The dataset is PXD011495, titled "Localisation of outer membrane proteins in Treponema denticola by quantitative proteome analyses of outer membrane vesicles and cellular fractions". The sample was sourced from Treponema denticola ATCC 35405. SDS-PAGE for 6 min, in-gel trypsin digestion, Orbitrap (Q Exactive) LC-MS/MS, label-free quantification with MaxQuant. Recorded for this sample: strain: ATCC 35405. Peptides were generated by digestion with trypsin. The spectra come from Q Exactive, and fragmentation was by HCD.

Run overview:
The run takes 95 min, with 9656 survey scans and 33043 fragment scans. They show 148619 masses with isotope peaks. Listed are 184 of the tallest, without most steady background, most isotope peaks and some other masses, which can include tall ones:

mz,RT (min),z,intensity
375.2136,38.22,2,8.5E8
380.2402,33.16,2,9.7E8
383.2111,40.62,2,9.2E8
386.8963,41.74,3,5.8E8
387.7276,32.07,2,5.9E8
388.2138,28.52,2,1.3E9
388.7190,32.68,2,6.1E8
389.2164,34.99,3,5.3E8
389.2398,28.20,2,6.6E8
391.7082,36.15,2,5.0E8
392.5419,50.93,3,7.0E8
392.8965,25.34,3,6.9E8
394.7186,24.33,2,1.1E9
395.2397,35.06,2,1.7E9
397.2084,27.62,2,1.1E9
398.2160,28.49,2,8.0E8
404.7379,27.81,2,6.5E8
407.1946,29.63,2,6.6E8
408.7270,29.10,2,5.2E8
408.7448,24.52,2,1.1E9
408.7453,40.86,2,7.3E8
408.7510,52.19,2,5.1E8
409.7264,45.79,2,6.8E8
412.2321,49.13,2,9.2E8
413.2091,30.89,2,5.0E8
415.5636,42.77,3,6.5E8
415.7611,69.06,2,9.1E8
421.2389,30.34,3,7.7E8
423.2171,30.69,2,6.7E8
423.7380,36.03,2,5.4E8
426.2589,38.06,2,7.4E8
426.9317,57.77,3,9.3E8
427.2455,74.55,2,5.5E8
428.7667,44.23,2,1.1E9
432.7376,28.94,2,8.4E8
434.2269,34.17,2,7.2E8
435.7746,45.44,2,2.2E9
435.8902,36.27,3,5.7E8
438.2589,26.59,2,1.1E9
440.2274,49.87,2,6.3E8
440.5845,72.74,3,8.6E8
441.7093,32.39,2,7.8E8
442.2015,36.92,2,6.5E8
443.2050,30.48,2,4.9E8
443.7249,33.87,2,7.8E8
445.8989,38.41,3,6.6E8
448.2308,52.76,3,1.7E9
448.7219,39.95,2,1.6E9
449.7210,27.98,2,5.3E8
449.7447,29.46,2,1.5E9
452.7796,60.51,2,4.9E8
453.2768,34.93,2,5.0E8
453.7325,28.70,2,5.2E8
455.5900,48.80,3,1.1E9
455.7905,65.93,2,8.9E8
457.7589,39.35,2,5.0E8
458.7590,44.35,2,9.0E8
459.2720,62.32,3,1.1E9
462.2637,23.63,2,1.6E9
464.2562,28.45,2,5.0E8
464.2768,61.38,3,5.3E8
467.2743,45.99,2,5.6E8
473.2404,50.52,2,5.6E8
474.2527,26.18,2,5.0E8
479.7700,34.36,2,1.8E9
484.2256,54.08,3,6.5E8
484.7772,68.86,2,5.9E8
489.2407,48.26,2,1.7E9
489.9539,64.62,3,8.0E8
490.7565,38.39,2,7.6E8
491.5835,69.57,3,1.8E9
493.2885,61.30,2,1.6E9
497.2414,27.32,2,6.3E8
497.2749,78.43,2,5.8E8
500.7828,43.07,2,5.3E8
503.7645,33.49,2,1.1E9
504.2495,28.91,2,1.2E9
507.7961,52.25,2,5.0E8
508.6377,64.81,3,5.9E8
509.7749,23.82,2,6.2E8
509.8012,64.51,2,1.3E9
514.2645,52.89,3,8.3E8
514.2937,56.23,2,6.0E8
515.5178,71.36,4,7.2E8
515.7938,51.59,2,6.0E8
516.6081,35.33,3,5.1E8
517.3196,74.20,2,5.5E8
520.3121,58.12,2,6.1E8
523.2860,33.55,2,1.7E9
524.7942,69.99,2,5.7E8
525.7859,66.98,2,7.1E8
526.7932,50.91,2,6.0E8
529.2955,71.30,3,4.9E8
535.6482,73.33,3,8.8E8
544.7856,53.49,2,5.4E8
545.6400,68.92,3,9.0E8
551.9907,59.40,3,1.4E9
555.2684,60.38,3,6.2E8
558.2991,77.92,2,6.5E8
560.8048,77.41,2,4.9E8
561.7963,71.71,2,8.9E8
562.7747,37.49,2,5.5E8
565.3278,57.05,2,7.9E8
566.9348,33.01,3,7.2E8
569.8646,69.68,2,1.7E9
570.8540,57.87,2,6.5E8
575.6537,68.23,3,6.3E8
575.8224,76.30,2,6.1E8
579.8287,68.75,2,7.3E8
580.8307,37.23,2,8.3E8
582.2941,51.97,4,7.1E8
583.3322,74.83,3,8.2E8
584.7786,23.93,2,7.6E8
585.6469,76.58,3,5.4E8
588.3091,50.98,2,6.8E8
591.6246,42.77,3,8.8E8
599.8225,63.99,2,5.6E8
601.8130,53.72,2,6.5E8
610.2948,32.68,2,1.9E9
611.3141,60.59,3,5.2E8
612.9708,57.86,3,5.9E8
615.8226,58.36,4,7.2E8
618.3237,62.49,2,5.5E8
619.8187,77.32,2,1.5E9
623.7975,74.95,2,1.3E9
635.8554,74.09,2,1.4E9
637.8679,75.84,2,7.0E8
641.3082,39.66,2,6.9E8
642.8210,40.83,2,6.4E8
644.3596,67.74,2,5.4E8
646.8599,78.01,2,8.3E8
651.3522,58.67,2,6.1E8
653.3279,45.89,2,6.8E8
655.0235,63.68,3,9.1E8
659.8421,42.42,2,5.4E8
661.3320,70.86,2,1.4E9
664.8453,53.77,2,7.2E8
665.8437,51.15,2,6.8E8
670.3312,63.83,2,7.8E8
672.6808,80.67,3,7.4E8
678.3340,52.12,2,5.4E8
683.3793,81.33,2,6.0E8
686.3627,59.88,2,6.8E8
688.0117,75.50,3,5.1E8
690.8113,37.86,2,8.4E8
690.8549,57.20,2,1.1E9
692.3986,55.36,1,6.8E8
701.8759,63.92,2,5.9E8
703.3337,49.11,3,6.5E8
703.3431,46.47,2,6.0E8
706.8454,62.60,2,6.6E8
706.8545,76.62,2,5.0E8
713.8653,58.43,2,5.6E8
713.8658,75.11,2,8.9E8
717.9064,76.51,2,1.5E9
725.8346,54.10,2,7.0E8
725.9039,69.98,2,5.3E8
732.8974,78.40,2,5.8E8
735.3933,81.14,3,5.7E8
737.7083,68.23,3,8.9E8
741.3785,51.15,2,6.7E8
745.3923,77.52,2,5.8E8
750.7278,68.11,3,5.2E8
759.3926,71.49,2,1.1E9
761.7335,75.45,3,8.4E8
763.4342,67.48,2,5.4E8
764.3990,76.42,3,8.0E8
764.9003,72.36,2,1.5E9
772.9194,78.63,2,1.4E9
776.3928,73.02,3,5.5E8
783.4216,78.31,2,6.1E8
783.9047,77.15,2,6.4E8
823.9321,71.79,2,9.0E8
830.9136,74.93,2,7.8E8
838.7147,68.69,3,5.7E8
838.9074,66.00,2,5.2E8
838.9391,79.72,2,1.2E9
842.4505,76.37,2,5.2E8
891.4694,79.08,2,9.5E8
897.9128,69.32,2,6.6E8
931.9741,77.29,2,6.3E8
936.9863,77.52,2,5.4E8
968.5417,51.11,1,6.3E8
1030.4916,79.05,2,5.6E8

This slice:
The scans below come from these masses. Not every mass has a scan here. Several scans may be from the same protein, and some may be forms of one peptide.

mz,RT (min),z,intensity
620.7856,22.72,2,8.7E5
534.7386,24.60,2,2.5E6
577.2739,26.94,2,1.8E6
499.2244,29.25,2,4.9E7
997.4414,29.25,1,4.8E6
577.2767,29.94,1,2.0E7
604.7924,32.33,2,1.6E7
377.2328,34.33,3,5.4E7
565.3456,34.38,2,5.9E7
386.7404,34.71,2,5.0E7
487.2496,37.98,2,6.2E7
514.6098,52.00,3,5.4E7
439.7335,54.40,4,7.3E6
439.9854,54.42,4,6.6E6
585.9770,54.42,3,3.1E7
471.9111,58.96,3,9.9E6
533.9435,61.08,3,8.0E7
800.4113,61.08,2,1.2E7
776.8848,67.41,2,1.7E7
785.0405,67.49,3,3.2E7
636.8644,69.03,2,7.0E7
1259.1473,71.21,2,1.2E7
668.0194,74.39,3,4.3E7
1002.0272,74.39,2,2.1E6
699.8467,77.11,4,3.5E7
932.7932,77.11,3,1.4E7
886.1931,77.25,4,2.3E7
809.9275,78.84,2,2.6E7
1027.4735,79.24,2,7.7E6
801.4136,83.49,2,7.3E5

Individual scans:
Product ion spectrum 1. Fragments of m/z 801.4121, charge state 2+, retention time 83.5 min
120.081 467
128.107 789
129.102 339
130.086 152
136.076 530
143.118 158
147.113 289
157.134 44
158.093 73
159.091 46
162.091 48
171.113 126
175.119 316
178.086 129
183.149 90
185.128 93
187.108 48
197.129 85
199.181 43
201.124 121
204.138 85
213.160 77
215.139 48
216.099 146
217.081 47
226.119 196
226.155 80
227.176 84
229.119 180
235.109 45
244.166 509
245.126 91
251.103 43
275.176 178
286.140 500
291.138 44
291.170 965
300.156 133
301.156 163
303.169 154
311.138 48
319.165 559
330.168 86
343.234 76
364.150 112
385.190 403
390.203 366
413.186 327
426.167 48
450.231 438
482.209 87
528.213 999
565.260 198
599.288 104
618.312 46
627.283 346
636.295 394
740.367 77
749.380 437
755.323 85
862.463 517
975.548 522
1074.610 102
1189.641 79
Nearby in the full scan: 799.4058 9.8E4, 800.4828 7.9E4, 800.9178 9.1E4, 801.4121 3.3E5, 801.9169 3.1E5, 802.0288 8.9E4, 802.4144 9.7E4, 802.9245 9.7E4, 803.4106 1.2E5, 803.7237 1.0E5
Best hit: [-17.0265]-QMGLDVLLLADSTSR (prob. 99%)
From: V-type ATP synthase alpha chain (atpA, Q73M28)
Assigned peaks: 158.09 (y1-NH3+), 175.12 (y1+), 245.13 (y2-NH3+), 286.14 (internal-GLD), 300.16 (internal-LAD), 385.19 (a4+), 413.19 (b4+), 450.23 (y4+), 528.21 (b5+), 565.26 (y5+), 599.29 (a6+), 627.28 (b6+), 636.30 (y6+), 740.37 (b7+), 749.38 (y7+), 862.46 (y8+), 975.55 (y9+), 1074.61 (y10+), 1189.64 (y11+)

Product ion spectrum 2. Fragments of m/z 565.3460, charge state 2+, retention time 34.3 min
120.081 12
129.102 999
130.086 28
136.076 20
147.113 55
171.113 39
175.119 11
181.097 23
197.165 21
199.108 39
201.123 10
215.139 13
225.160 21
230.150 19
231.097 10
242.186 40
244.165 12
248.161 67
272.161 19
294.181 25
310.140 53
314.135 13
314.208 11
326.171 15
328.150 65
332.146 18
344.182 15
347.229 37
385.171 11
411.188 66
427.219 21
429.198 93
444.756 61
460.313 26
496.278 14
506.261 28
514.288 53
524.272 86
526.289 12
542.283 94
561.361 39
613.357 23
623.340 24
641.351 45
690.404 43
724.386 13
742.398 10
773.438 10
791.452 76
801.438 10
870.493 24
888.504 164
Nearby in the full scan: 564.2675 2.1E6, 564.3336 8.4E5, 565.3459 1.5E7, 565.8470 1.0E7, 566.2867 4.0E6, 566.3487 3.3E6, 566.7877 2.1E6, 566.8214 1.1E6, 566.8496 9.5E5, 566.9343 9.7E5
Best hit: LKPTETLVTK (prob. 99%)
From: V-type ATP synthase alpha chain (atpA, Q73M28)
Assigned peaks: 129.10 (y1-H2O+), 130.09 (y1-NH3+), 147.11 (y1+), 225.16 (b2-NH3+), 230.15 (y2-H2O+), 242.19 (b2+), 248.16 (y2+), 310.14 (internal-PTE-H2O), 314.14 (internal-TET-H2O), 314.21 (internal-TLV), 326.17 (internal-ETL-H2O), 328.15 (internal-PTE), 332.15 (internal-TET), 344.18 (internal-ETL), 347.23 (y3+), 429.20 (internal-PTET), 444.76 (y8++), 460.31 (y4+), 542.28 (internal-PTETL), 561.36 (y5+), 641.35 (internal-PTETLV), 690.40 (y6+), 773.44 (y7-H2O+), 791.45 (y7+), 870.49 (y8-H2O+), 888.50 (y8+)

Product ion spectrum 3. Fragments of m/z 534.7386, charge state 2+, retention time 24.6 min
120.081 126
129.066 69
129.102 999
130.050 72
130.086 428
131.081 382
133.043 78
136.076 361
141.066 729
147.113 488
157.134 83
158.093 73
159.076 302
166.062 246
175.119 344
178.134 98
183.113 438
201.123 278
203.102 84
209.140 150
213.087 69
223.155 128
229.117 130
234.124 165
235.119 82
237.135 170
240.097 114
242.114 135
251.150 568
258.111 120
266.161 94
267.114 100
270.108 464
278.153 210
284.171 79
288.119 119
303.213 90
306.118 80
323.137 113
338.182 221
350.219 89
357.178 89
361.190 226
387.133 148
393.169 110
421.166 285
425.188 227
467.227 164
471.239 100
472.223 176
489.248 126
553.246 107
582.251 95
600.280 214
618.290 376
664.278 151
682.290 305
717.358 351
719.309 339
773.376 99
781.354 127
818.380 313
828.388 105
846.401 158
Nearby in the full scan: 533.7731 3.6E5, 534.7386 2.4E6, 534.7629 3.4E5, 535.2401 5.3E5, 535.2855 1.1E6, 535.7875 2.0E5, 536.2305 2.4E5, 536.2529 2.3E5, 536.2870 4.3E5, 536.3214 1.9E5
Best hit: GTEVEQM[+15.9949]MK (prob. 95%)
From: V-type ATP synthase alpha chain (atpA, Q73M28)
Assigned peaks: 129.10 (y1-H2O+), 130.09 (y1-NH3+), 131.08 (a2+), 141.07 (b2-H2O+), 147.11 (y1+), 159.08 (b2+), 270.11 (b3-H2O+), 278.15 (y2+), 288.12 (b3+), 357.18 (internal-VEQ), 361.19 (y3-CH4SO+), 425.19 (y3+), 489.25 (y4-CH4SO+), 553.25 (y4+), 618.29 (y5-CH4SO+), 664.28 (y5-H2O+), 682.29 (y5+), 717.36 (y6-CH4SO+), 781.35 (y6+), 846.40 (y7-CH4SO+)

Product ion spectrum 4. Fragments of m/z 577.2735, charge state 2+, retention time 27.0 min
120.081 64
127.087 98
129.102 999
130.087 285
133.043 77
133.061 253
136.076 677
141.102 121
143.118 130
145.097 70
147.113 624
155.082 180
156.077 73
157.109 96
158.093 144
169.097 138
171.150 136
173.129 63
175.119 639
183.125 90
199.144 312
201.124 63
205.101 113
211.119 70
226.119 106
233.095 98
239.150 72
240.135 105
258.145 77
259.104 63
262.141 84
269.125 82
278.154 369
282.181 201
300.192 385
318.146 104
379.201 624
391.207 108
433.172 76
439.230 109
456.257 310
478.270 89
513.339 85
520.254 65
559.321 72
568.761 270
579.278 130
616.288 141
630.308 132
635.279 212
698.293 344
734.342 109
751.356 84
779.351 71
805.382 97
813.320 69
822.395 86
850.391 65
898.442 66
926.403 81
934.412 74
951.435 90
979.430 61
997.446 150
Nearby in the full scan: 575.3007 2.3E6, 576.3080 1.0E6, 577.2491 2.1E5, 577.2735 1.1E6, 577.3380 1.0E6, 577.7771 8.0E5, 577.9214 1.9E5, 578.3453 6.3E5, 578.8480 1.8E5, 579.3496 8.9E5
Best hit: RAIDC[+57.0215]YAER (prob. 99%)
From: V-type ATP synthase alpha chain (atpA, Q73M28)
Assigned peaks: 133.04 (immonium C(cam)), 136.08 (immonium Y), 157.11 (y1-H2O+), 158.09 (y1-NH3+), 175.12 (y1+), 211.12 (b2-NH3+), 439.23 (b4-NH3+), 456.26 (b4+), 520.25 (y4-H2O+), 568.76 (p-NH3++), 616.29 (b5+), 698.29 (y5+), 751.36 (a6+), 779.35 (b6+), 813.32 (y6+), 822.40 (a7+), 850.39 (b7+), 926.40 (y7+), 951.44 (a8+), 979.43 (b8+), 997.45 (y8+)

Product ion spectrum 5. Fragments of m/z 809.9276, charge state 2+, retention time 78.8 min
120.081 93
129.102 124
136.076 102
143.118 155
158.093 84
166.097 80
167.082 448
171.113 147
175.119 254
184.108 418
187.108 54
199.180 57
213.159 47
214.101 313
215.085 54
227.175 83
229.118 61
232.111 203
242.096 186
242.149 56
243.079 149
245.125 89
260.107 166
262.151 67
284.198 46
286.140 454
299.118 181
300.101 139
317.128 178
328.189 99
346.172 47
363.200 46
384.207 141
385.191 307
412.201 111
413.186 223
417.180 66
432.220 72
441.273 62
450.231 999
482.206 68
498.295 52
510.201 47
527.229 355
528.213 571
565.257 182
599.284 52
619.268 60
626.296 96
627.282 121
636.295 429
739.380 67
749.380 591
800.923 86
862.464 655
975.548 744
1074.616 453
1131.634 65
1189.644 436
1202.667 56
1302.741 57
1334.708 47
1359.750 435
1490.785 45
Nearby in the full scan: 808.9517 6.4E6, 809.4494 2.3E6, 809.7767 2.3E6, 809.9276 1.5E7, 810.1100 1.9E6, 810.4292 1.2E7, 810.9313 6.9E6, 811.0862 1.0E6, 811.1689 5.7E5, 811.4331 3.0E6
Compared with scan 1, the neutral mass is about 17.03 Da heavier. Shared peaks include scan 1's y4+, y5+, y6+, y7+, y8+, y9+, y10+ and y11+.
Best hit: QMGLDVLLLADSTSR (prob. 99%)
From: V-type ATP synthase alpha chain (atpA, Q73M28)
Assigned peaks: 143.12 (internal-GL-CO), 158.09 (y1-NH3+), 171.11 (internal-GL), 175.12 (y1+), 199.18 (internal-LL-CO), 213.16 (internal-VL), 227.18 (internal-LL), 229.12 (internal-LD), 232.11 (a2+), 242.10 (b2-H2O+), 243.08 (b2-NH3+), 245.13 (y2-NH3+), 260.11 (b2+), 262.15 (y2+), 286.14 (internal-GLD), 299.12 (b3-H2O+), 300.10 (b3-NH3+), 317.13 (b3+), 328.19 (internal-LDV), 346.17 (y3-NH3+), 363.20 (y3+), 412.20 (b4-H2O+), 413.19 (b4-NH3+), 417.18 (internal-MGLD), 432.22 (y4-H2O+), 441.27 (internal-LDVL), 450.23 (y4+), 527.23 (b5-H2O+), 528.21 (b5-NH3+), 565.26 (y5+), 619.27 (y6-NH3+), 626.30 (b6-H2O+), 627.28 (b6-NH3+), 636.30 (y6+), 739.38 (b7-H2O+), 749.38 (y7+), 800.92 (p-H2O++), 862.46 (y8+), 975.55 (y9+), 1074.62 (y10+), 1189.64 (y11+), 1359.75 (y13+), 1490.79 (y14+)

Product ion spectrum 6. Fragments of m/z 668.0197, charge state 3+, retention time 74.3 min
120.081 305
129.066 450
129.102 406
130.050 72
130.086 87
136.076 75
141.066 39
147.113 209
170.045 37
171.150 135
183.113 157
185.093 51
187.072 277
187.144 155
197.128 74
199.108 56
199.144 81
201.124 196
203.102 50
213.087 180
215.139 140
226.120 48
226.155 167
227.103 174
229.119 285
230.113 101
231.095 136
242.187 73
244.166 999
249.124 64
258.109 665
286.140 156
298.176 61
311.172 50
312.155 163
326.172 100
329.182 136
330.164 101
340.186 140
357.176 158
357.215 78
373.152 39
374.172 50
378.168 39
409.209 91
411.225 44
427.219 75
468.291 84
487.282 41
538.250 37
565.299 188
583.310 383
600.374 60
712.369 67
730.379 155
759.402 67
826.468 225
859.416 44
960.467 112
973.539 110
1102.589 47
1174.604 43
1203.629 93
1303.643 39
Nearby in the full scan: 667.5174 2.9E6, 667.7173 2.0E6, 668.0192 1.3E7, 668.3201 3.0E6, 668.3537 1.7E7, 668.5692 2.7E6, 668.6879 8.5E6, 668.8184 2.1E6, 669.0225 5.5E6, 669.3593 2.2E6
Best hit: AGEVVETLTEFPELKDPK (prob. 99%)
From: V-type ATP synthase alpha chain (atpA, Q73M28)
Assigned peaks: 120.08 (immonium F), 129.07 (b2+), 129.10 (y1-H2O+), 130.09 (y1-NH3+), 147.11 (y1+), 226.16 (y2-H2O+), 230.11 (a3+), 244.17 (y2+), 258.11 (b3+), 286.14 (internal-GEV), 312.16 (internal-VET-H2O), 329.18 (a4+), 330.16 (internal-VET), 340.19 (internal-PEL), 357.18 (b4+), 357.22 (internal-LKD), 374.17 (internal-EFP), 378.17 (internal-TEF), 487.28 (y4+), 583.31 (internal-PELKD), 600.37 (y5+), 826.47 (y7+), 973.54 (y8+), 1102.59 (y9+), 1203.63 (y10+)

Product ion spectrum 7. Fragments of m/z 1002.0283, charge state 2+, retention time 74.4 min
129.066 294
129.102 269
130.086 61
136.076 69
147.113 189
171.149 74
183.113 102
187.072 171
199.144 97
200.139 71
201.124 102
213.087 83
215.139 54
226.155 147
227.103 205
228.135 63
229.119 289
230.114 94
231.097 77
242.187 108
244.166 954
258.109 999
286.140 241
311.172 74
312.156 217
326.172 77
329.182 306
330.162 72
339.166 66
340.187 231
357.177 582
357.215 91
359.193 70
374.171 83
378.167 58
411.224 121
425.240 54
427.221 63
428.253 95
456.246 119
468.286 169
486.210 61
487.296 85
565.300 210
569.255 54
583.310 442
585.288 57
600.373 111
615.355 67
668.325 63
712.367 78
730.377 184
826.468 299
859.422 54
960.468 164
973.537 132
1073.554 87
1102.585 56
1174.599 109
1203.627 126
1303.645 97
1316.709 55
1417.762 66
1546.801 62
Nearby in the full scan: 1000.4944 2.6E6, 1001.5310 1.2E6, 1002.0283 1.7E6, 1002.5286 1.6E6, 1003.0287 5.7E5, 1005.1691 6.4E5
Best hit: AGEVVETLTEFPELKDPK as its M+1 isotope (prob. 99%)
From: V-type ATP synthase alpha chain (atpA, Q73M28)
Assigned peaks: 129.07 (b2+), 129.10 (y1-H2O+), 130.09 (y1-NH3+), 147.11 (y1+), 171.15 (internal-VV-CO), 187.07 (internal-GE), 199.14 (internal-VV), 201.12 (internal-EV-CO), 213.09 (internal-DP), 215.14 (internal-TL), 226.16 (y2-H2O+), 227.10 (internal-PE), 229.12 (internal-EV), 230.11 (a3+), 231.10 (internal-ET), 242.19 (internal-LK), 244.17 (y2+), 258.11 (b3+), 286.14 (internal-GEV), 329.18 (a4+), 339.17 (b4-H2O+), 340.19 (internal-PEL), 357.18 (b4+), 357.22 (internal-LKD), 359.19 (y3+), 374.17 (internal-EFP), 378.17 (internal-TEF), 428.25 (a5+), 456.25 (b5+), 468.29 (internal-PELK), 583.31 (internal-PELKD), 585.29 (b6+), 600.37 (y5+), 668.33 (b7-H2O+), 826.47 (y7+), 973.54 (y8+), 1102.59 (y9+), 1203.63 (y10+), 1316.71 (y11+), 1417.76 (y12+), 1546.80 (y13+)

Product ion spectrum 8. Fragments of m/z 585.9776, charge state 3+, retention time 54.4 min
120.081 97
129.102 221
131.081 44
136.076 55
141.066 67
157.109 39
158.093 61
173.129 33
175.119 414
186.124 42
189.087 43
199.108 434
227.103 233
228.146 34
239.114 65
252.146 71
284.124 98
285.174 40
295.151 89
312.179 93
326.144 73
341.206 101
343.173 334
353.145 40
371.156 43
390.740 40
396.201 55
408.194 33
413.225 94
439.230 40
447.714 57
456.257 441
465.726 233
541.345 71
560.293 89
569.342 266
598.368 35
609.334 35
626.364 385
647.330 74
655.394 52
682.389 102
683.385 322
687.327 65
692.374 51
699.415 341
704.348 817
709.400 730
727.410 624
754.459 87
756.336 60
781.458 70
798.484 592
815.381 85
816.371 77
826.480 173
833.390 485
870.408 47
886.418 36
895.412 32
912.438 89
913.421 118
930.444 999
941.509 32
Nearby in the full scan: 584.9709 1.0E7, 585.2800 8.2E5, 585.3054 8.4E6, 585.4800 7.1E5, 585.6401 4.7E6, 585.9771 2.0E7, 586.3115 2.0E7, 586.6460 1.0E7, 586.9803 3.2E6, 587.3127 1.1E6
Best hit: RADLLGTVPEGSFTHR (prob. 99%)
From: V-type ATP synthase alpha chain (atpA, Q73M28)
Assigned peaks: 120.08 (immonium F), 157.11 (y1-H2O+), 158.09 (y1-NH3+), 175.12 (y1+), 199.11 (internal-PE-CO), 227.10 (internal-PE), 228.15 (b2+), 239.11 (internal-TH), 284.12 (internal-PEG), 285.17 (b5++), 295.15 (y2-NH3+), 312.18 (y2+), 326.14 (b3-NH3+), 343.17 (b3+), 371.16 (internal-PEGS), 396.20 (y3-NH3+), 408.19 (y7-H2O++), 413.23 (y3+), 439.23 (b4-NH3+), 456.26 (b4+), 465.73 (y8++), 541.35 (a5+), 560.29 (y4+), 569.34 (b5+), 598.37 (a6+), 609.33 (b6-NH3+), 626.36 (b6+), 647.33 (y5+), 687.33 (y6-NH3+), 699.42 (a7+), 704.35 (y6+), 709.40 (b7-H2O+), 727.41 (b7+), 798.48 (a8+), 815.38 (y7-H2O+), 816.37 (y7-NH3+), 826.48 (b8+), 833.39 (y7+), 912.44 (y8-H2O+), 913.42 (y8-NH3+), 930.44 (y8+)

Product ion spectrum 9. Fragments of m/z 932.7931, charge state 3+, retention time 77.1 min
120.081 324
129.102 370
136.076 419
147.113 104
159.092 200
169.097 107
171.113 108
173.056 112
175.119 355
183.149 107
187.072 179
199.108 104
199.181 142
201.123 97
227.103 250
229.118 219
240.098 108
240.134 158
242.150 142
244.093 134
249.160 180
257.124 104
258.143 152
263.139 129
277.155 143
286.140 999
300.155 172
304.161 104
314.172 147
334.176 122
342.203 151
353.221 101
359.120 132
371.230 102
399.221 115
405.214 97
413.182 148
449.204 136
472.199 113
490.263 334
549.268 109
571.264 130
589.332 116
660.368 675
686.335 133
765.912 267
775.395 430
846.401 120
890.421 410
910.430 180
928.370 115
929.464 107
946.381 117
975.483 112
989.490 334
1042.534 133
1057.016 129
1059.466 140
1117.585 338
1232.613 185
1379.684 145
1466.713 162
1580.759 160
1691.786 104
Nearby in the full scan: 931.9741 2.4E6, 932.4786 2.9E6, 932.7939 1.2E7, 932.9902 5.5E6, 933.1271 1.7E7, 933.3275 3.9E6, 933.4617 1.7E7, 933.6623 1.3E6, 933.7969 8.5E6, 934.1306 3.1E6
Best hit: GDLLDAVYLQQNSFDKVDDAVSVER (prob. 99%)
From: V-type ATP synthase alpha chain (atpA, Q73M28)
Assigned peaks: 120.08 (immonium F), 136.08 (immonium Y), 171.11 (internal-AV), 173.06 (b2+), 175.12 (y1+), 187.07 (internal-DA), 201.12 (internal-DL-CO), 229.12 (internal-DL), 242.15 (internal-LQ), 249.16 (internal-YL-CO), 257.12 (internal-QQ), 258.14 (a3+), 263.14 (internal-VY), 277.16 (internal-YL), 286.14 (b3+), 300.16 (internal-LDA), 304.16 (y2+), 334.18 (internal-AVY), 342.20 (internal-DLL), 371.23 (a4+), 399.22 (b4+), 405.21 (internal-YLQ), 449.20 (internal-DAVY), 490.26 (y4+), 589.33 (y5+), 660.37 (y6+), 775.40 (y7+), 846.40 (y15-NH3++), 890.42 (y8+), 910.43 (y16-NH3++), 975.48 (y17++), 989.49 (y9+), 1057.02 (y18++), 1117.59 (y10+), 1232.61 (y11+), 1379.68 (y12+), 1466.71 (y13+), 1580.76 (y14+), 1691.79 (y15-NH3+)

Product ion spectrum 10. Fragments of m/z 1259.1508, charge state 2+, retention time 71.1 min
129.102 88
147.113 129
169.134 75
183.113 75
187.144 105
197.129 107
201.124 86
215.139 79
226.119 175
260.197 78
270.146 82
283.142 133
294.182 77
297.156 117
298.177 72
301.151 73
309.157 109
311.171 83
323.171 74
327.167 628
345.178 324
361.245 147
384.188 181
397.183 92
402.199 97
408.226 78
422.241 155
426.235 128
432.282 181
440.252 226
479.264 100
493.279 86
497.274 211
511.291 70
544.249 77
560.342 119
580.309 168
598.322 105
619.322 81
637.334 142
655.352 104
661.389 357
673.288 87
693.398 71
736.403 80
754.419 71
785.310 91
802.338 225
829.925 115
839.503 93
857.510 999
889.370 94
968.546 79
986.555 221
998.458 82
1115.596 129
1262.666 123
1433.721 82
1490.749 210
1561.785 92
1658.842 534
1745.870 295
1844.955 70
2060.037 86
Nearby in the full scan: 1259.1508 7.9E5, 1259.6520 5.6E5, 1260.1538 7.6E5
Best hit: GSVTIGGTVSPAGGNFEEPVTQATLK (prob. 99%)
From: V-type ATP synthase alpha chain (atpA, Q73M28)
Assigned peaks: 129.10 (y1-H2O+), 147.11 (y1+), 169.13 (internal-PV-CO), 183.11 (internal-VT-H2O), 187.14 (internal-TI-CO), 197.13 (internal-PV), 201.12 (internal-VT), 215.14 (internal-TI), 226.12 (b3-H2O+), 260.20 (y2+), 283.14 (internal-PAGG), 298.18 (internal-PVT), 301.15 (internal-TQA), 327.17 (b4-H2O+), 345.18 (b4+), 361.25 (y3+), 397.18 (internal-PAGGN), 402.20 (internal-TQAT), 426.24 (internal-PVTQ), 432.28 (y4+), 440.25 (b5-H2O+), 497.27 (b6-H2O+), 544.25 (internal-PAGGNF), 560.34 (y5+), 598.32 (internal-PVTQAT), 661.39 (y6+), 829.93 (y16++), 839.50 (y8-H2O+), 857.51 (y8+), 968.55 (y9-H2O+), 986.56 (y9+), 1115.60 (y10+), 1262.67 (y11+), 1433.72 (y13+), 1490.75 (y14+), 1561.79 (y15+), 1658.84 (y16+), 1745.87 (y17+), 1844.96 (y18+), 2060.04 (y21+)

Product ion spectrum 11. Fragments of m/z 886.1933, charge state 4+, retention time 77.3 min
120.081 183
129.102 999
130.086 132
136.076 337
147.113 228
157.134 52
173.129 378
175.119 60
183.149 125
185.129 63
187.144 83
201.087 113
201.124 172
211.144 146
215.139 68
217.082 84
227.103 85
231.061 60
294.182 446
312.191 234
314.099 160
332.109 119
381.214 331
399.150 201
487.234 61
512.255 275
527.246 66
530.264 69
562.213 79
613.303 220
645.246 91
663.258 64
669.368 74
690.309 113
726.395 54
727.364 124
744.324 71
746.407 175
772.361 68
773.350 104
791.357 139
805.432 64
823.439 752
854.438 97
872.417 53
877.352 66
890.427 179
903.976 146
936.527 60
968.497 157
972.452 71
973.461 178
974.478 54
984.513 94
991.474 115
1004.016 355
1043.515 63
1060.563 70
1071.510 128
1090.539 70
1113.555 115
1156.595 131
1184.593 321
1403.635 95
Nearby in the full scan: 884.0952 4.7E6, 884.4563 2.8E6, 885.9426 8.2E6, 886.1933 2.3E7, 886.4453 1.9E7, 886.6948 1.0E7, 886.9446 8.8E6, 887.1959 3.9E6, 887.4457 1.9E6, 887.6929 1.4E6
Best hit: SIKPEGDYTVDDTIAEVTDERGNVIPLTMSFK as its M+1 isotope (prob. 99%)
From: V-type ATP synthase alpha chain (atpA, Q73M28)
Assigned peaks: 120.08 (immonium F), 129.10 (y1-H2O+), 130.09 (y1-NH3+), 136.08 (immonium Y), 147.11 (y1+), 157.13 (internal-IA-CO), 173.13 (a2+), 183.15 (internal-IP-CO), 185.13 (internal-IA), 187.14 (internal-TI-CO), 201.09 (internal-AE), 201.12 (b2+), 211.14 (internal-IP), 215.14 (internal-TI), 217.08 (internal-DT), 227.10 (internal-PE), 231.06 (internal-DD), 294.18 (y2+), 312.19 (b3-NH3+), 314.10 (internal-DDT-H2O), 332.11 (internal-DDT), 381.21 (y3+), 399.15 (internal-PEGD), 487.23 (b9-H2O++), 512.26 (y4+), 530.26 (internal-PLTMS), 562.21 (internal-PEGDY), 613.30 (y5+), 663.26 (internal-PEGDYT), 727.36 (b7+), 746.41 (y13++), 805.43 (y7-H2O+), 823.44 (y7+), 854.44 (y15++), 872.42 (b8-H2O+), 890.43 (b8+), 903.98 (y16++), 936.53 (y8+), 968.50 (y17++), 973.46 (b9-H2O+), 991.47 (b9+), 1004.02 (y18++), 1060.56 (y19++), 1071.51 (y29+++), 1090.54 (b10+), 1403.64 (b13-H2O+)

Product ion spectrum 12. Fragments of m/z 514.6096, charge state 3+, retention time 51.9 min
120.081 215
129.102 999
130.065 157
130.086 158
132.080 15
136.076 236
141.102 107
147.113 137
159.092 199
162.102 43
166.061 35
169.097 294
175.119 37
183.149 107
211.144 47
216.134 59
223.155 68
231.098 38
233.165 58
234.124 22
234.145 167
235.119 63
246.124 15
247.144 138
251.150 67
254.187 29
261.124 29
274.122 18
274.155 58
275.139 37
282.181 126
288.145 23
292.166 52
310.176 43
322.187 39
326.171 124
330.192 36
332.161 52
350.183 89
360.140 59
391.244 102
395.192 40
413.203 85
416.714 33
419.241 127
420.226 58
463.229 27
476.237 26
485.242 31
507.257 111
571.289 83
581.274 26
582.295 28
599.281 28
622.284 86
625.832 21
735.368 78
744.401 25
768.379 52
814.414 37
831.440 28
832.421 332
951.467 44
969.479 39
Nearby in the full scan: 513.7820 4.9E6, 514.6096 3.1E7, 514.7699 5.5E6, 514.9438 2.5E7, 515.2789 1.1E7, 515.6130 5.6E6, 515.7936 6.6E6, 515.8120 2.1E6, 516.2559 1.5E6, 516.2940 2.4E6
Best hit: KYPAIHPLDSWSK (prob. 99%)
From: V-type ATP synthase alpha chain (atpA, Q73M28)
Assigned peaks: 129.10 (y1-H2O+), 130.09 (y1-NH3+), 136.08 (immonium Y), 147.11 (y1+), 159.09 (immonium W), 216.13 (y2-H2O+), 234.15 (y2+), 274.16 (b2-H2O+), 275.14 (b2-NH3+), 282.18 (internal-PAI), 292.17 (b2+), 322.19 (internal-AIH), 326.17 (internal-PLD), 332.16 (internal-YPA), 413.20 (internal-PLDS), 416.71 (y7++), 419.24 (internal-PAIH), 420.23 (y3+), 463.23 (internal-HPLD), 476.24 (y8-H2O++), 485.24 (y8++), 507.26 (y4+), 599.28 (internal-PLDSW), 622.28 (y5+), 625.83 (y11++), 735.37 (y6+), 814.41 (y7-H2O+), 832.42 (y7+), 951.47 (y8-H2O+), 969.48 (y8+)

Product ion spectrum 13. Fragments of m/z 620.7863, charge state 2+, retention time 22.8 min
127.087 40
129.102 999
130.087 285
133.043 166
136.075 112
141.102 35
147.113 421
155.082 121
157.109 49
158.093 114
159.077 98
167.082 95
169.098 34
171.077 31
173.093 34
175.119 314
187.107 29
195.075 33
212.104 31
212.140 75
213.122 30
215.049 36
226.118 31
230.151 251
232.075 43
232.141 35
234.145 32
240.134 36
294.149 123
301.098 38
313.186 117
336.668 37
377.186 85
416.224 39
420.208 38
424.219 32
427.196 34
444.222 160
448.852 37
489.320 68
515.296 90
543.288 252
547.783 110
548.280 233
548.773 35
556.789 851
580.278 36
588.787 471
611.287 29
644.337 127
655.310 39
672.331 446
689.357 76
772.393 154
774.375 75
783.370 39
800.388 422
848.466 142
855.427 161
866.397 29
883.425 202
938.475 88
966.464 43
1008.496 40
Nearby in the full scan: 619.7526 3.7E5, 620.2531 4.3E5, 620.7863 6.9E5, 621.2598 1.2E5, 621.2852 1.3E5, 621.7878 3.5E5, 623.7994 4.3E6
Best hit: RGTEVEQM[+15.9949]M[+15.9949]K (prob. 99%)
From: V-type ATP synthase alpha chain (atpA, Q73M28)
Assigned peaks: 129.10 (y1-H2O+), 130.09 (y1-NH3+), 147.11 (y1+), 230.15 (y2-CH4SO+), 294.15 (y2+), 336.67 (b6++), 377.19 (y3-CH4SO+), 416.22 (a4+), 427.20 (b4-NH3+), 444.22 (b4+), 515.30 (a5+), 543.29 (b5+), 588.79 (p-CH4SO++), 644.34 (a6+), 655.31 (b6-NH3+), 672.33 (b6+), 772.39 (a7+), 783.37 (b7-NH3+), 800.39 (b7+), 883.43 (b8-CH4SO+)

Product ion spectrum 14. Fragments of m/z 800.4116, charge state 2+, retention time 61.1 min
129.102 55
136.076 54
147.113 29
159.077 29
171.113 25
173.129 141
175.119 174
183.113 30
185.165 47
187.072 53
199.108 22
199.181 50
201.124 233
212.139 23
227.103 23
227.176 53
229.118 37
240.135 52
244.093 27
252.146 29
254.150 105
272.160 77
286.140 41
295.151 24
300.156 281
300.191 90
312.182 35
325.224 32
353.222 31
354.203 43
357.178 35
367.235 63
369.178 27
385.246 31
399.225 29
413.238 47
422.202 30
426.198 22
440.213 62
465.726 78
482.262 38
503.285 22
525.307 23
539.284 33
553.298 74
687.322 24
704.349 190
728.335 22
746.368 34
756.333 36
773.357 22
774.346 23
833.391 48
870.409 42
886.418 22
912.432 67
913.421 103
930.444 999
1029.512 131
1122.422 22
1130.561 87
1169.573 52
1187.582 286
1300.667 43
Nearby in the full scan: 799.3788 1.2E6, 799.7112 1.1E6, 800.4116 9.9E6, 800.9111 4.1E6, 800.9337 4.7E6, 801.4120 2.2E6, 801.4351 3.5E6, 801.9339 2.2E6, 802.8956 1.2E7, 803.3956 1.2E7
Against scan 8, the neutral mass is about 156.10 Da lighter. The peaks in common include scan 8's y1+, y2+, y6+, y7+, y8+ and y8++. Shifted by that mass: that scan's b3+ to 187.07 (b2+ here), b4+ to 300.16 (b3+ here), b5+ to 413.24 (b4+ here).
Best hit: ADLLGTVPEGSFTHR (prob. 99%)
From: V-type ATP synthase alpha chain (atpA, Q73M28)
Assigned peaks: 159.08 (a2+), 171.11 (internal-LG), 173.13 (internal-TV-CO), 175.12 (y1+), 183.11 (internal-TV-H2O), 187.07 (b2+), 199.11 (internal-PE-CO), 199.18 (internal-LL-CO), 201.12 (internal-TV), 227.10 (internal-PE), 227.18 (internal-LL), 229.12 (internal-DL), 272.16 (a3+), 295.15 (y2-NH3+), 300.16 (b3+), 312.18 (y2+), 385.25 (a4+), 399.23 (internal-DLLG), 413.24 (b4+), 465.73 (y8++), 553.30 (b6-H2O+), 687.32 (y6-NH3+), 704.35 (y6+), 833.39 (y7+), 912.43 (y8-H2O+), 913.42 (y8-NH3+), 930.44 (y8+), 1029.51 (y9+), 1130.56 (y10+), 1300.67 (y12+)

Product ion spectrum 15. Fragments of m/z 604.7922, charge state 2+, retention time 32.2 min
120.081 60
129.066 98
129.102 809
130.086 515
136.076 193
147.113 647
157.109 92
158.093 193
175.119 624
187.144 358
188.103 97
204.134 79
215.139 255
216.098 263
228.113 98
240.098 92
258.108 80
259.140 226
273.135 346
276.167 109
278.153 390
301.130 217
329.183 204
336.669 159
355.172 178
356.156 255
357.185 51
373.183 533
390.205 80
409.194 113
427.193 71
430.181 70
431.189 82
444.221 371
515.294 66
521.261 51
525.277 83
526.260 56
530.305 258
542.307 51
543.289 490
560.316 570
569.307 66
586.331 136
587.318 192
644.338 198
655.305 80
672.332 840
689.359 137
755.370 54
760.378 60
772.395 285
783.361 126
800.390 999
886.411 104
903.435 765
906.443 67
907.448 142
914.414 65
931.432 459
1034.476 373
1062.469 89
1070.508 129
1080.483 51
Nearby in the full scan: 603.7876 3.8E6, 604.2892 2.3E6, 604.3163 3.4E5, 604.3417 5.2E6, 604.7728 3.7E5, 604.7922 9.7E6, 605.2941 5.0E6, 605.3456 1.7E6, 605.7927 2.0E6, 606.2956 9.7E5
Against scan 13, this peptide measures about 31.99 Da lighter. The peaks in common include scan 13's b4+, b5+, b6+, b6++, b7+ and y1+.
Best hit: RGTEVEQMMK (prob. 99%)
From: V-type ATP synthase alpha chain (atpA, Q73M28)
Assigned peaks: 129.10 (y1-H2O+), 130.09 (y1-NH3+), 147.11 (y1+), 278.15 (y2+), 336.67 (b6++), 409.19 (y3+), 427.19 (b4-NH3+), 444.22 (b4+), 515.29 (a5+), 525.28 (b5-H2O+), 526.26 (b5-NH3+), 543.29 (b5+), 644.34 (a6+), 655.31 (b6-NH3+), 672.33 (b6+), 772.40 (a7+), 783.36 (b7-NH3+), 800.39 (b7+), 903.44 (a8+), 931.43 (b8+), 1034.48 (a9+), 1062.47 (b9+)

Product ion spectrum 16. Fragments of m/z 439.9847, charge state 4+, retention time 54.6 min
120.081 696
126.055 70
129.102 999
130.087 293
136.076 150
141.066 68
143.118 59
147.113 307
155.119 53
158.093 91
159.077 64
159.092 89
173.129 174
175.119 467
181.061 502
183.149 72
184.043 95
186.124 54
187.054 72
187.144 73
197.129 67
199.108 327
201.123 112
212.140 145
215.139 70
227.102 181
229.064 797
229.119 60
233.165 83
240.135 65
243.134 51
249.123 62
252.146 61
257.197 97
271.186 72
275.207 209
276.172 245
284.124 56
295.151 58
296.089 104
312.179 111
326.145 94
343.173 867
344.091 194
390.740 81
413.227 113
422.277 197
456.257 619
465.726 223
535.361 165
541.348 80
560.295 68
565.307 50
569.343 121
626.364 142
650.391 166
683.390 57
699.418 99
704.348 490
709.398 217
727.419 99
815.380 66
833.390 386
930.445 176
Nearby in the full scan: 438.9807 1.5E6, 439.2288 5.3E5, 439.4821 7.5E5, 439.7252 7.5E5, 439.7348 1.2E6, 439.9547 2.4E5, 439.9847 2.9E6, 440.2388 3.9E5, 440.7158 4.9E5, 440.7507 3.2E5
Best hit: RADLLGTVPEGSFTHR as its M+1 isotope (prob. 99%)
From: V-type ATP synthase alpha chain (atpA, Q73M28)
Assigned peaks: 120.08 (immonium F), 141.07 (internal-GT-H2O), 158.09 (y1-NH3+), 159.08 (internal-GT), 173.13 (internal-TV-CO), 175.12 (y1+), 197.13 (internal-VP), 199.11 (internal-PE-CO), 201.12 (internal-TV), 227.10 (internal-PE), 229.12 (internal-DL), 249.12 (internal-FT), 276.17 (b5-H2O++), 284.12 (internal-PEG), 295.15 (y2-NH3+), 312.18 (y2+), 326.15 (b3-NH3+), 343.17 (b3+), 413.23 (y3+), 456.26 (b4+), 465.73 (y8++), 541.35 (a5+), 560.30 (y4+), 569.34 (b5+), 626.36 (b6+), 704.35 (y6+), 709.40 (b7-H2O+), 815.38 (y7-H2O+), 833.39 (y7+), 930.45 (y8+)

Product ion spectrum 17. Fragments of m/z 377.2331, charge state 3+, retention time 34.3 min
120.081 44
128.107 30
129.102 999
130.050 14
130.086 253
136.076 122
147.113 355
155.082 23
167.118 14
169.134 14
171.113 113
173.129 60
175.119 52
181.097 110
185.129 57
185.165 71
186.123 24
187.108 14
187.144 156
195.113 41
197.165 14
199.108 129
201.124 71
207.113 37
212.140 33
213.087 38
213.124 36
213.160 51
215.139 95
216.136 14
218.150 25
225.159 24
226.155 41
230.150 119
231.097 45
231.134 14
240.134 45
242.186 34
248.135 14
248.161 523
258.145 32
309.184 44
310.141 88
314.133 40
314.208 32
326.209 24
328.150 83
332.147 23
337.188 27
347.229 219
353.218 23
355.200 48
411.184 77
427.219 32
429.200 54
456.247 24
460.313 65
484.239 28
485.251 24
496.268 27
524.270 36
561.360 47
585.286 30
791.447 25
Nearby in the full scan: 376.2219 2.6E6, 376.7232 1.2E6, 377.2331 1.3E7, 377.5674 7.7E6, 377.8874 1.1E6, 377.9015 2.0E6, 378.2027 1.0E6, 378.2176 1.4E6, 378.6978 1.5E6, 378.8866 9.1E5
Same neutral mass as scan 2, in a different charge state and at about the same time. The peaks in common include scan 2's b2+, y1+, y2+, y3+, y4+, y5+ and y7+.
Best hit: LKPTETLVTK (prob. 99%)
From: V-type ATP synthase alpha chain (atpA, Q73M28)
Assigned peaks: 129.10 (y1-H2O+), 130.09 (y1-NH3+), 147.11 (y1+), 225.16 (b2-NH3+), 230.15 (y2-H2O+), 231.13 (y2-NH3+), 242.19 (b2+), 248.16 (y2+), 310.14 (internal-PTE-H2O), 314.13 (internal-TET-H2O), 314.21 (internal-TLV), 328.15 (internal-PTE), 332.15 (internal-TET), 337.19 (y6-NH3++), 347.23 (y3+), 429.20 (internal-PTET), 456.25 (internal-KPTE), 460.31 (y4+), 561.36 (y5+), 791.45 (y7+)

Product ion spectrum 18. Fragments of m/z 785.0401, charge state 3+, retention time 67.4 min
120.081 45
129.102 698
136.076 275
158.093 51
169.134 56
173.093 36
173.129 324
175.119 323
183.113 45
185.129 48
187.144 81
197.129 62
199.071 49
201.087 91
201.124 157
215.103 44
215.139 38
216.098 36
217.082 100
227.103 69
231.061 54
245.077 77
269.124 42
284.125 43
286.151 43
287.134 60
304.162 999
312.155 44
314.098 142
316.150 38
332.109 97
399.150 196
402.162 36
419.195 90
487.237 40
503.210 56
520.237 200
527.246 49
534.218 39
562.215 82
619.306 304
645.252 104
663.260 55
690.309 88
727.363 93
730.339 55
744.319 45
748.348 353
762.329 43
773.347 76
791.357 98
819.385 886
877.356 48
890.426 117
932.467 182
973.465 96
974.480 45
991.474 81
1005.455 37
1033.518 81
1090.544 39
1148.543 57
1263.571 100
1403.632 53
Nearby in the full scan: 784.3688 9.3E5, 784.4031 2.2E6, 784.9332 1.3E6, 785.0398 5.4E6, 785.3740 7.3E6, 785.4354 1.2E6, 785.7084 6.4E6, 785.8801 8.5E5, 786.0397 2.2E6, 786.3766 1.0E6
Best hit: SIKPEGDYTVDDTIAEVTDER (prob. 99%)
From: V-type ATP synthase alpha chain (atpA, Q73M28)
Assigned peaks: 136.08 (immonium Y), 158.09 (y1-NH3+), 173.09 (internal-AE-CO), 173.13 (a2+), 175.12 (y1+), 183.11 (b2-H2O+), 185.13 (internal-IA), 187.14 (internal-TI-CO), 197.13 (internal-TI-H2O), 199.07 (internal-DT-H2O), 201.09 (internal-AE), 201.12 (b2+), 215.10 (internal-VD), 215.14 (internal-TI), 217.08 (internal-DT), 227.10 (internal-PE), 231.06 (internal-DD), 245.08 (internal-DE), 284.13 (internal-PEG), 286.15 (y2-H2O+), 287.13 (y2-NH3+), 304.16 (y2+), 314.10 (internal-DDT-H2O), 316.15 (internal-TVD), 332.11 (internal-DDT), 399.15 (internal-PEGD), 402.16 (y3-NH3+), 487.24 (b9-H2O++), 503.21 (y4-NH3+), 520.24 (y4+), 562.22 (internal-PEGDY), 619.31 (y5+), 663.26 (internal-PEGDYT), 727.36 (b7+), 730.34 (y6-H2O+), 748.35 (y6+), 819.39 (y7+), 890.43 (b8+), 932.47 (y8+), 973.47 (b9-H2O+), 991.47 (b9+), 1033.52 (y9+), 1090.54 (b10+), 1148.54 (y10+), 1263.57 (y11+), 1403.63 (b13-H2O+)

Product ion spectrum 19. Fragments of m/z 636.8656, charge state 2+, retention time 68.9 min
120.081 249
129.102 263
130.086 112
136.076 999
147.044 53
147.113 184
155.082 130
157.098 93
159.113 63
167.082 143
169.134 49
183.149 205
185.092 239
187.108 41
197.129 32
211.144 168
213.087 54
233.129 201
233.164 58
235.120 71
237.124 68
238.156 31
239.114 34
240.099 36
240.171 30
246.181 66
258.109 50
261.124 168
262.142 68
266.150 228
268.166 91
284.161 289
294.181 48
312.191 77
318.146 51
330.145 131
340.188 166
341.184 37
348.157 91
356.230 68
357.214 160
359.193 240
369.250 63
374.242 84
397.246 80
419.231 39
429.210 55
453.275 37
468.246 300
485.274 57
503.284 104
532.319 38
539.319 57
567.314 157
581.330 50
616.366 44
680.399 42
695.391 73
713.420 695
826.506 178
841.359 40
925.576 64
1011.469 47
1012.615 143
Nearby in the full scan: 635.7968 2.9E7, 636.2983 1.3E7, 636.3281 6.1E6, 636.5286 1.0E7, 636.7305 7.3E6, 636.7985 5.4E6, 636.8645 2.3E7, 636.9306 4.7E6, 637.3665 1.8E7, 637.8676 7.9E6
Best hit: YPSVLPLEQVK (prob. 99%)
From: V-type ATP synthase alpha chain (atpA, Q73M28)
Assigned peaks: 129.10 (y1-H2O+), 130.09 (y1-NH3+), 136.08 (immonium Y), 147.11 (y1+), 157.10 (internal-PS-CO), 159.11 (internal-SV-CO), 167.08 (internal-PS-H2O), 183.15 (internal-LP-CO), 185.09 (internal-PS), 187.11 (internal-SV), 211.14 (internal-LP), 233.13 (a2+), 240.10 (internal-EQ-H2O), 246.18 (y2+), 258.11 (internal-EQ), 261.12 (b2+), 266.15 (internal-PSV-H2O), 284.16 (internal-PSV), 330.15 (b3-H2O+), 340.19 (internal-PLE), 348.16 (b3+), 356.23 (y3-H2O+), 357.21 (y6++), 374.24 (y3+), 397.25 (internal-PSVL), 429.21 (b4-H2O+), 453.28 (internal-LPLE), 468.25 (internal-PLEQ), 485.27 (y4-H2O+), 503.28 (y4+), 567.31 (internal-PLEQV), 616.37 (y5+), 713.42 (y6+), 826.51 (y7+), 925.58 (y8+), 1012.62 (y9+)

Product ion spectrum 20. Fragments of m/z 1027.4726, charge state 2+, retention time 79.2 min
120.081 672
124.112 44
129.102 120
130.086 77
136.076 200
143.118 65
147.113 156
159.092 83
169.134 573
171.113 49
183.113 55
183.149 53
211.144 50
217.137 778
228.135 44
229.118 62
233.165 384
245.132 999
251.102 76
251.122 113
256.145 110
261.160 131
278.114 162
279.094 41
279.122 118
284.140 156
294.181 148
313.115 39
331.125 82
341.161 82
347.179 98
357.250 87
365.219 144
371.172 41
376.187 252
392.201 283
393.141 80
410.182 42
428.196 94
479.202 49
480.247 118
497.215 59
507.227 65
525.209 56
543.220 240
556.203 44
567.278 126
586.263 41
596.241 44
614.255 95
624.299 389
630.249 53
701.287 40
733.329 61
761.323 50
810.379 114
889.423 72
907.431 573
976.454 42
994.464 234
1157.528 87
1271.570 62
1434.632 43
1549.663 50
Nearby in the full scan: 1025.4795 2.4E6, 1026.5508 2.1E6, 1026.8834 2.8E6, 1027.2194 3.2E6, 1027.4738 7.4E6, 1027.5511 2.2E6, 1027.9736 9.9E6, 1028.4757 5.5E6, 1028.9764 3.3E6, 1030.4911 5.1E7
Best hit: LMFIDYNYSPWGSDAFK (prob. 99%)
From: V-type ATP synthase alpha chain (atpA, Q73M28)
Assigned peaks: 120.08 (immonium F), 129.10 (y1-H2O+), 130.09 (y1-NH3+), 136.08 (immonium Y), 147.11 (y1+), 159.09 (immonium W), 217.14 (a2+), 229.12 (internal-ID), 233.17 (internal-FI-CO), 245.13 (b2+), 251.10 (internal-YS), 256.15 (internal-PW-CO), 261.16 (internal-FI), 278.11 (internal-YN), 284.14 (internal-PW), 294.18 (y2+), 331.13 (internal-GSDA), 341.16 (internal-PWG), 365.22 (y3+), 371.17 (internal-SPW), 376.19 (internal-FID), 392.20 (b3+), 393.14 (internal-DYN), 428.20 (internal-SPWG), 480.25 (y4+), 507.23 (internal-MFID), 543.22 (internal-PWGSD), 556.20 (internal-DYNY), 567.28 (y5+), 614.26 (internal-PWGSDA), 624.30 (y6+), 810.38 (y7+), 889.42 (y8-H2O+), 907.43 (y8+), 976.45 (y9-H2O+), 994.46 (y9+), 1157.53 (y10+), 1271.57 (y11+), 1434.63 (y12+), 1549.66 (y13+)

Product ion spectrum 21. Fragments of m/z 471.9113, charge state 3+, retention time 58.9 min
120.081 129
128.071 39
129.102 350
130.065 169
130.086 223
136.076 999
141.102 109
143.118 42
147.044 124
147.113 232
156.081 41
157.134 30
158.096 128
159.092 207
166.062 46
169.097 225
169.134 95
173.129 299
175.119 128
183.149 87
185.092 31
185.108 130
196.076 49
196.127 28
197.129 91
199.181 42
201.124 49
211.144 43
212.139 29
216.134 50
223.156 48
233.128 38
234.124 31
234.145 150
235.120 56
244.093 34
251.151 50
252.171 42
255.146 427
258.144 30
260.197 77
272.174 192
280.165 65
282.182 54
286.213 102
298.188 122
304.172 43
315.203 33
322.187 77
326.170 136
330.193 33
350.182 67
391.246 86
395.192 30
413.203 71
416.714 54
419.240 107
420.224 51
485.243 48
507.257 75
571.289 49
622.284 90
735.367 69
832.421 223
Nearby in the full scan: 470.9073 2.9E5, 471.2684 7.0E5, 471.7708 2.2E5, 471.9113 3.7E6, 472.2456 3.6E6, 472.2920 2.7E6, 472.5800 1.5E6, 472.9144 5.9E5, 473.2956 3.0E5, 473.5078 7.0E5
Relative to scan 12, the neutral mass is about 128.09 Da lighter. Recurring here: scan 12's y2+, y3+, y4+, y5+, y6+, y7+, y7++ and y8++.
Best hit: YPAIHPLDSWSK (prob. 99%)
From: V-type ATP synthase alpha chain (atpA, Q73M28)
Assigned peaks: 129.10 (y1-H2O+), 130.09 (y1-NH3+), 136.08 (immonium Y), 147.11 (y1+), 159.09 (immonium W), 216.13 (y2-H2O+), 233.13 (a2+), 234.15 (y2+), 282.18 (internal-PAI), 322.19 (internal-AIH), 326.17 (internal-PLD), 413.20 (internal-PLDS), 416.71 (y7++), 419.24 (internal-PAIH), 420.22 (y3+), 485.24 (y8++), 507.26 (y4+), 622.28 (y5+), 735.37 (y6+), 832.42 (y7+)

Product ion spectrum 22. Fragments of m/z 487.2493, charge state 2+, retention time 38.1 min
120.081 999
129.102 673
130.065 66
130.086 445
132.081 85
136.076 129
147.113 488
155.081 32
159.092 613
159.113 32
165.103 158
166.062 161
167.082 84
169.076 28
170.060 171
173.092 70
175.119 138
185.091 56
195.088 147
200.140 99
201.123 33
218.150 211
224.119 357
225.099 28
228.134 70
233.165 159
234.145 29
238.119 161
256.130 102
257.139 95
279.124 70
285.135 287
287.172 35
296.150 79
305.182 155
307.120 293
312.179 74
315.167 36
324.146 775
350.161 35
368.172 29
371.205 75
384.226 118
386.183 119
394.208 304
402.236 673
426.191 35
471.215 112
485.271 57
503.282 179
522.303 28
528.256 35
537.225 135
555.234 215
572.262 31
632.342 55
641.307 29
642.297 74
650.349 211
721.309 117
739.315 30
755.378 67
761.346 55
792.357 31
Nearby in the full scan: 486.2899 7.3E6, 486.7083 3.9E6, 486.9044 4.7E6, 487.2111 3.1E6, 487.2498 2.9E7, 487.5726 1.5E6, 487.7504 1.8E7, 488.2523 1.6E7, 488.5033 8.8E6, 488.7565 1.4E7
Best hit: WHFTPSAK (prob. 99%)
From: V-type ATP synthase alpha chain (atpA, Q73M28)
Assigned peaks: 120.08 (immonium F), 129.10 (y1-H2O+), 130.09 (y1-NH3+), 147.11 (y1+), 159.09 (immonium W), 167.08 (internal-PS-H2O), 185.09 (internal-PS), 200.14 (y2-H2O+), 201.12 (y2-NH3+), 218.15 (y2+), 238.12 (internal-PSA-H2O), 256.13 (internal-PSA), 257.14 (internal-HF-CO), 285.14 (internal-HF), 287.17 (y3-H2O+), 296.15 (a2+), 305.18 (y3+), 324.15 (b2+), 368.17 (internal-HFT-H2O), 384.23 (y4-H2O+), 386.18 (internal-HFT), 394.21 (y7++), 402.24 (y4+), 471.22 (b3+), 485.27 (y5-H2O+), 503.28 (y5+), 572.26 (b4+), 632.34 (y6-H2O+), 650.35 (y6+)

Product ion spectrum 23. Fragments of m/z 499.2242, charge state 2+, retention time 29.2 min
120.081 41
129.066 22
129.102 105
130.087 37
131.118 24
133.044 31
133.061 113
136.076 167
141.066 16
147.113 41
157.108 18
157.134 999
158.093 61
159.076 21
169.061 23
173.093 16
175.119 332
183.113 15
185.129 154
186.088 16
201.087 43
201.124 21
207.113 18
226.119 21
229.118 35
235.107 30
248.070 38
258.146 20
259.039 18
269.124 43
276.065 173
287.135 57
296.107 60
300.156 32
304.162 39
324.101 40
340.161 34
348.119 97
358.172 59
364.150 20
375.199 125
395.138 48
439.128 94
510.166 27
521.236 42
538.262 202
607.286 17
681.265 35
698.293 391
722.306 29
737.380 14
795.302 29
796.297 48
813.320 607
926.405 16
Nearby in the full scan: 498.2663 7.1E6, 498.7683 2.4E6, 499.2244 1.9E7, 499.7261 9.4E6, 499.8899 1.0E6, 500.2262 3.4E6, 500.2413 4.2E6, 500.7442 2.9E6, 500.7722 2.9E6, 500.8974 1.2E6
Compared with scan 4, the neutral mass is about 156.10 Da lighter. Recurring here: scan 4's y1+, y5+, y6+ and y7+. Moved by the same mass: scan 4's b4+ to 300.16 (b3+ here).
Best hit: AIDC[+57.0215]YAER (prob. 99%)
From: V-type ATP synthase alpha chain (atpA, Q73M28)
Assigned peaks: 133.04 (immonium C(cam)), 136.08 (immonium Y), 157.11 (y1-H2O+), 157.13 (a2+), 158.09 (y1-NH3+), 173.09 (internal-AE-CO), 175.12 (y1+), 185.13 (b2+), 201.09 (internal-AE), 201.12 (internal-ID-CO), 207.11 (internal-YA-CO), 229.12 (internal-ID), 235.11 (internal-YA), 248.07 (internal-DC[+57.0215]-CO), 276.07 (internal-DC[+57.0215]), 287.14 (y2-NH3+), 296.11 (internal-C[+57.0215]Y-CO), 300.16 (b3+), 304.16 (y2+), 324.10 (internal-C[+57.0215]Y), 358.17 (y3-NH3+), 364.15 (internal-YAE), 375.20 (y3+), 395.14 (internal-C[+57.0215]YA), 439.13 (internal-DC[+57.0215]Y), 510.17 (internal-DC[+57.0215]YA), 521.24 (y4-NH3+), 538.26 (y4+), 681.27 (y5-NH3+), 698.29 (y5+), 795.30 (y6-H2O+), 796.30 (y6-NH3+), 813.32 (y6+), 926.41 (y7+)

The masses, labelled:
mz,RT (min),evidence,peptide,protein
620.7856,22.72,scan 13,RGTEVEQM[+15.9949]M[+15.9949]K,atpA
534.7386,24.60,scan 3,GTEVEQM[+15.9949]MK,atpA
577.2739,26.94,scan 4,RAIDC[+57.0215]YAER,atpA
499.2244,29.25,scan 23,AIDC[+57.0215]YAER,atpA
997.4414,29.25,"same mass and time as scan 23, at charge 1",AIDC[+57.0215]YAER,atpA
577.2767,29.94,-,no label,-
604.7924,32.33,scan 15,RGTEVEQMMK,atpA
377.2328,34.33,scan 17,LKPTETLVTK,atpA
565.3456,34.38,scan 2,LKPTETLVTK,atpA
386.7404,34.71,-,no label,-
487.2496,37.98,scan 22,WHFTPSAK,atpA
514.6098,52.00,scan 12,KYPAIHPLDSWSK,atpA
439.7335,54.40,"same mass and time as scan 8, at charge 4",RADLLGTVPEGSFTHR,atpA
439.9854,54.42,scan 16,RADLLGTVPEGSFTHR as its M+1 isotope,atpA
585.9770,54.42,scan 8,RADLLGTVPEGSFTHR,atpA
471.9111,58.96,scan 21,YPAIHPLDSWSK,atpA
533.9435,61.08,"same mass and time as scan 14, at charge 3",ADLLGTVPEGSFTHR,atpA
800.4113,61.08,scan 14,ADLLGTVPEGSFTHR,atpA
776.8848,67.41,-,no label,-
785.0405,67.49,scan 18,SIKPEGDYTVDDTIAEVTDER,atpA
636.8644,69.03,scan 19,YPSVLPLEQVK,atpA
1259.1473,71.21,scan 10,GSVTIGGTVSPAGGNFEEPVTQATLK,atpA
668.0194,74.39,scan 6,AGEVVETLTEFPELKDPK,atpA
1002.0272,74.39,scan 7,AGEVVETLTEFPELKDPK as its M+1 isotope,atpA
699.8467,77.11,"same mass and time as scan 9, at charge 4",GDLLDAVYLQQNSFDKVDDAVSVER,atpA
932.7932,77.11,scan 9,GDLLDAVYLQQNSFDKVDDAVSVER,atpA
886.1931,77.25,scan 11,SIKPEGDYTVDDTIAEVTDERGNVIPLTMSFK as its M+1 isotope,atpA
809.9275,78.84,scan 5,QMGLDVLLLADSTSR,atpA
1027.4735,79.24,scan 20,LMFIDYNYSPWGSDAFK,atpA
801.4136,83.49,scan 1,[-17.0265]-QMGLDVLLLADSTSR,atpA

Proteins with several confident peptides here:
- Scans 1, 2, 3, 4, 5, 6, 7, 8, 9, 10, 11, 12, 13, 14, 15, 16, 17, 18, 19, 20, 21, 22 and 23: 18 peptides of V-type ATP synthase alpha chain (atpA, Q73M28). These scans cover residues 121-128, 135-150, 165-196, 201-219, 270-287, 326-340, 387-412, 429-452, 460-469, 487-511 and 544-560 of its 589 residues.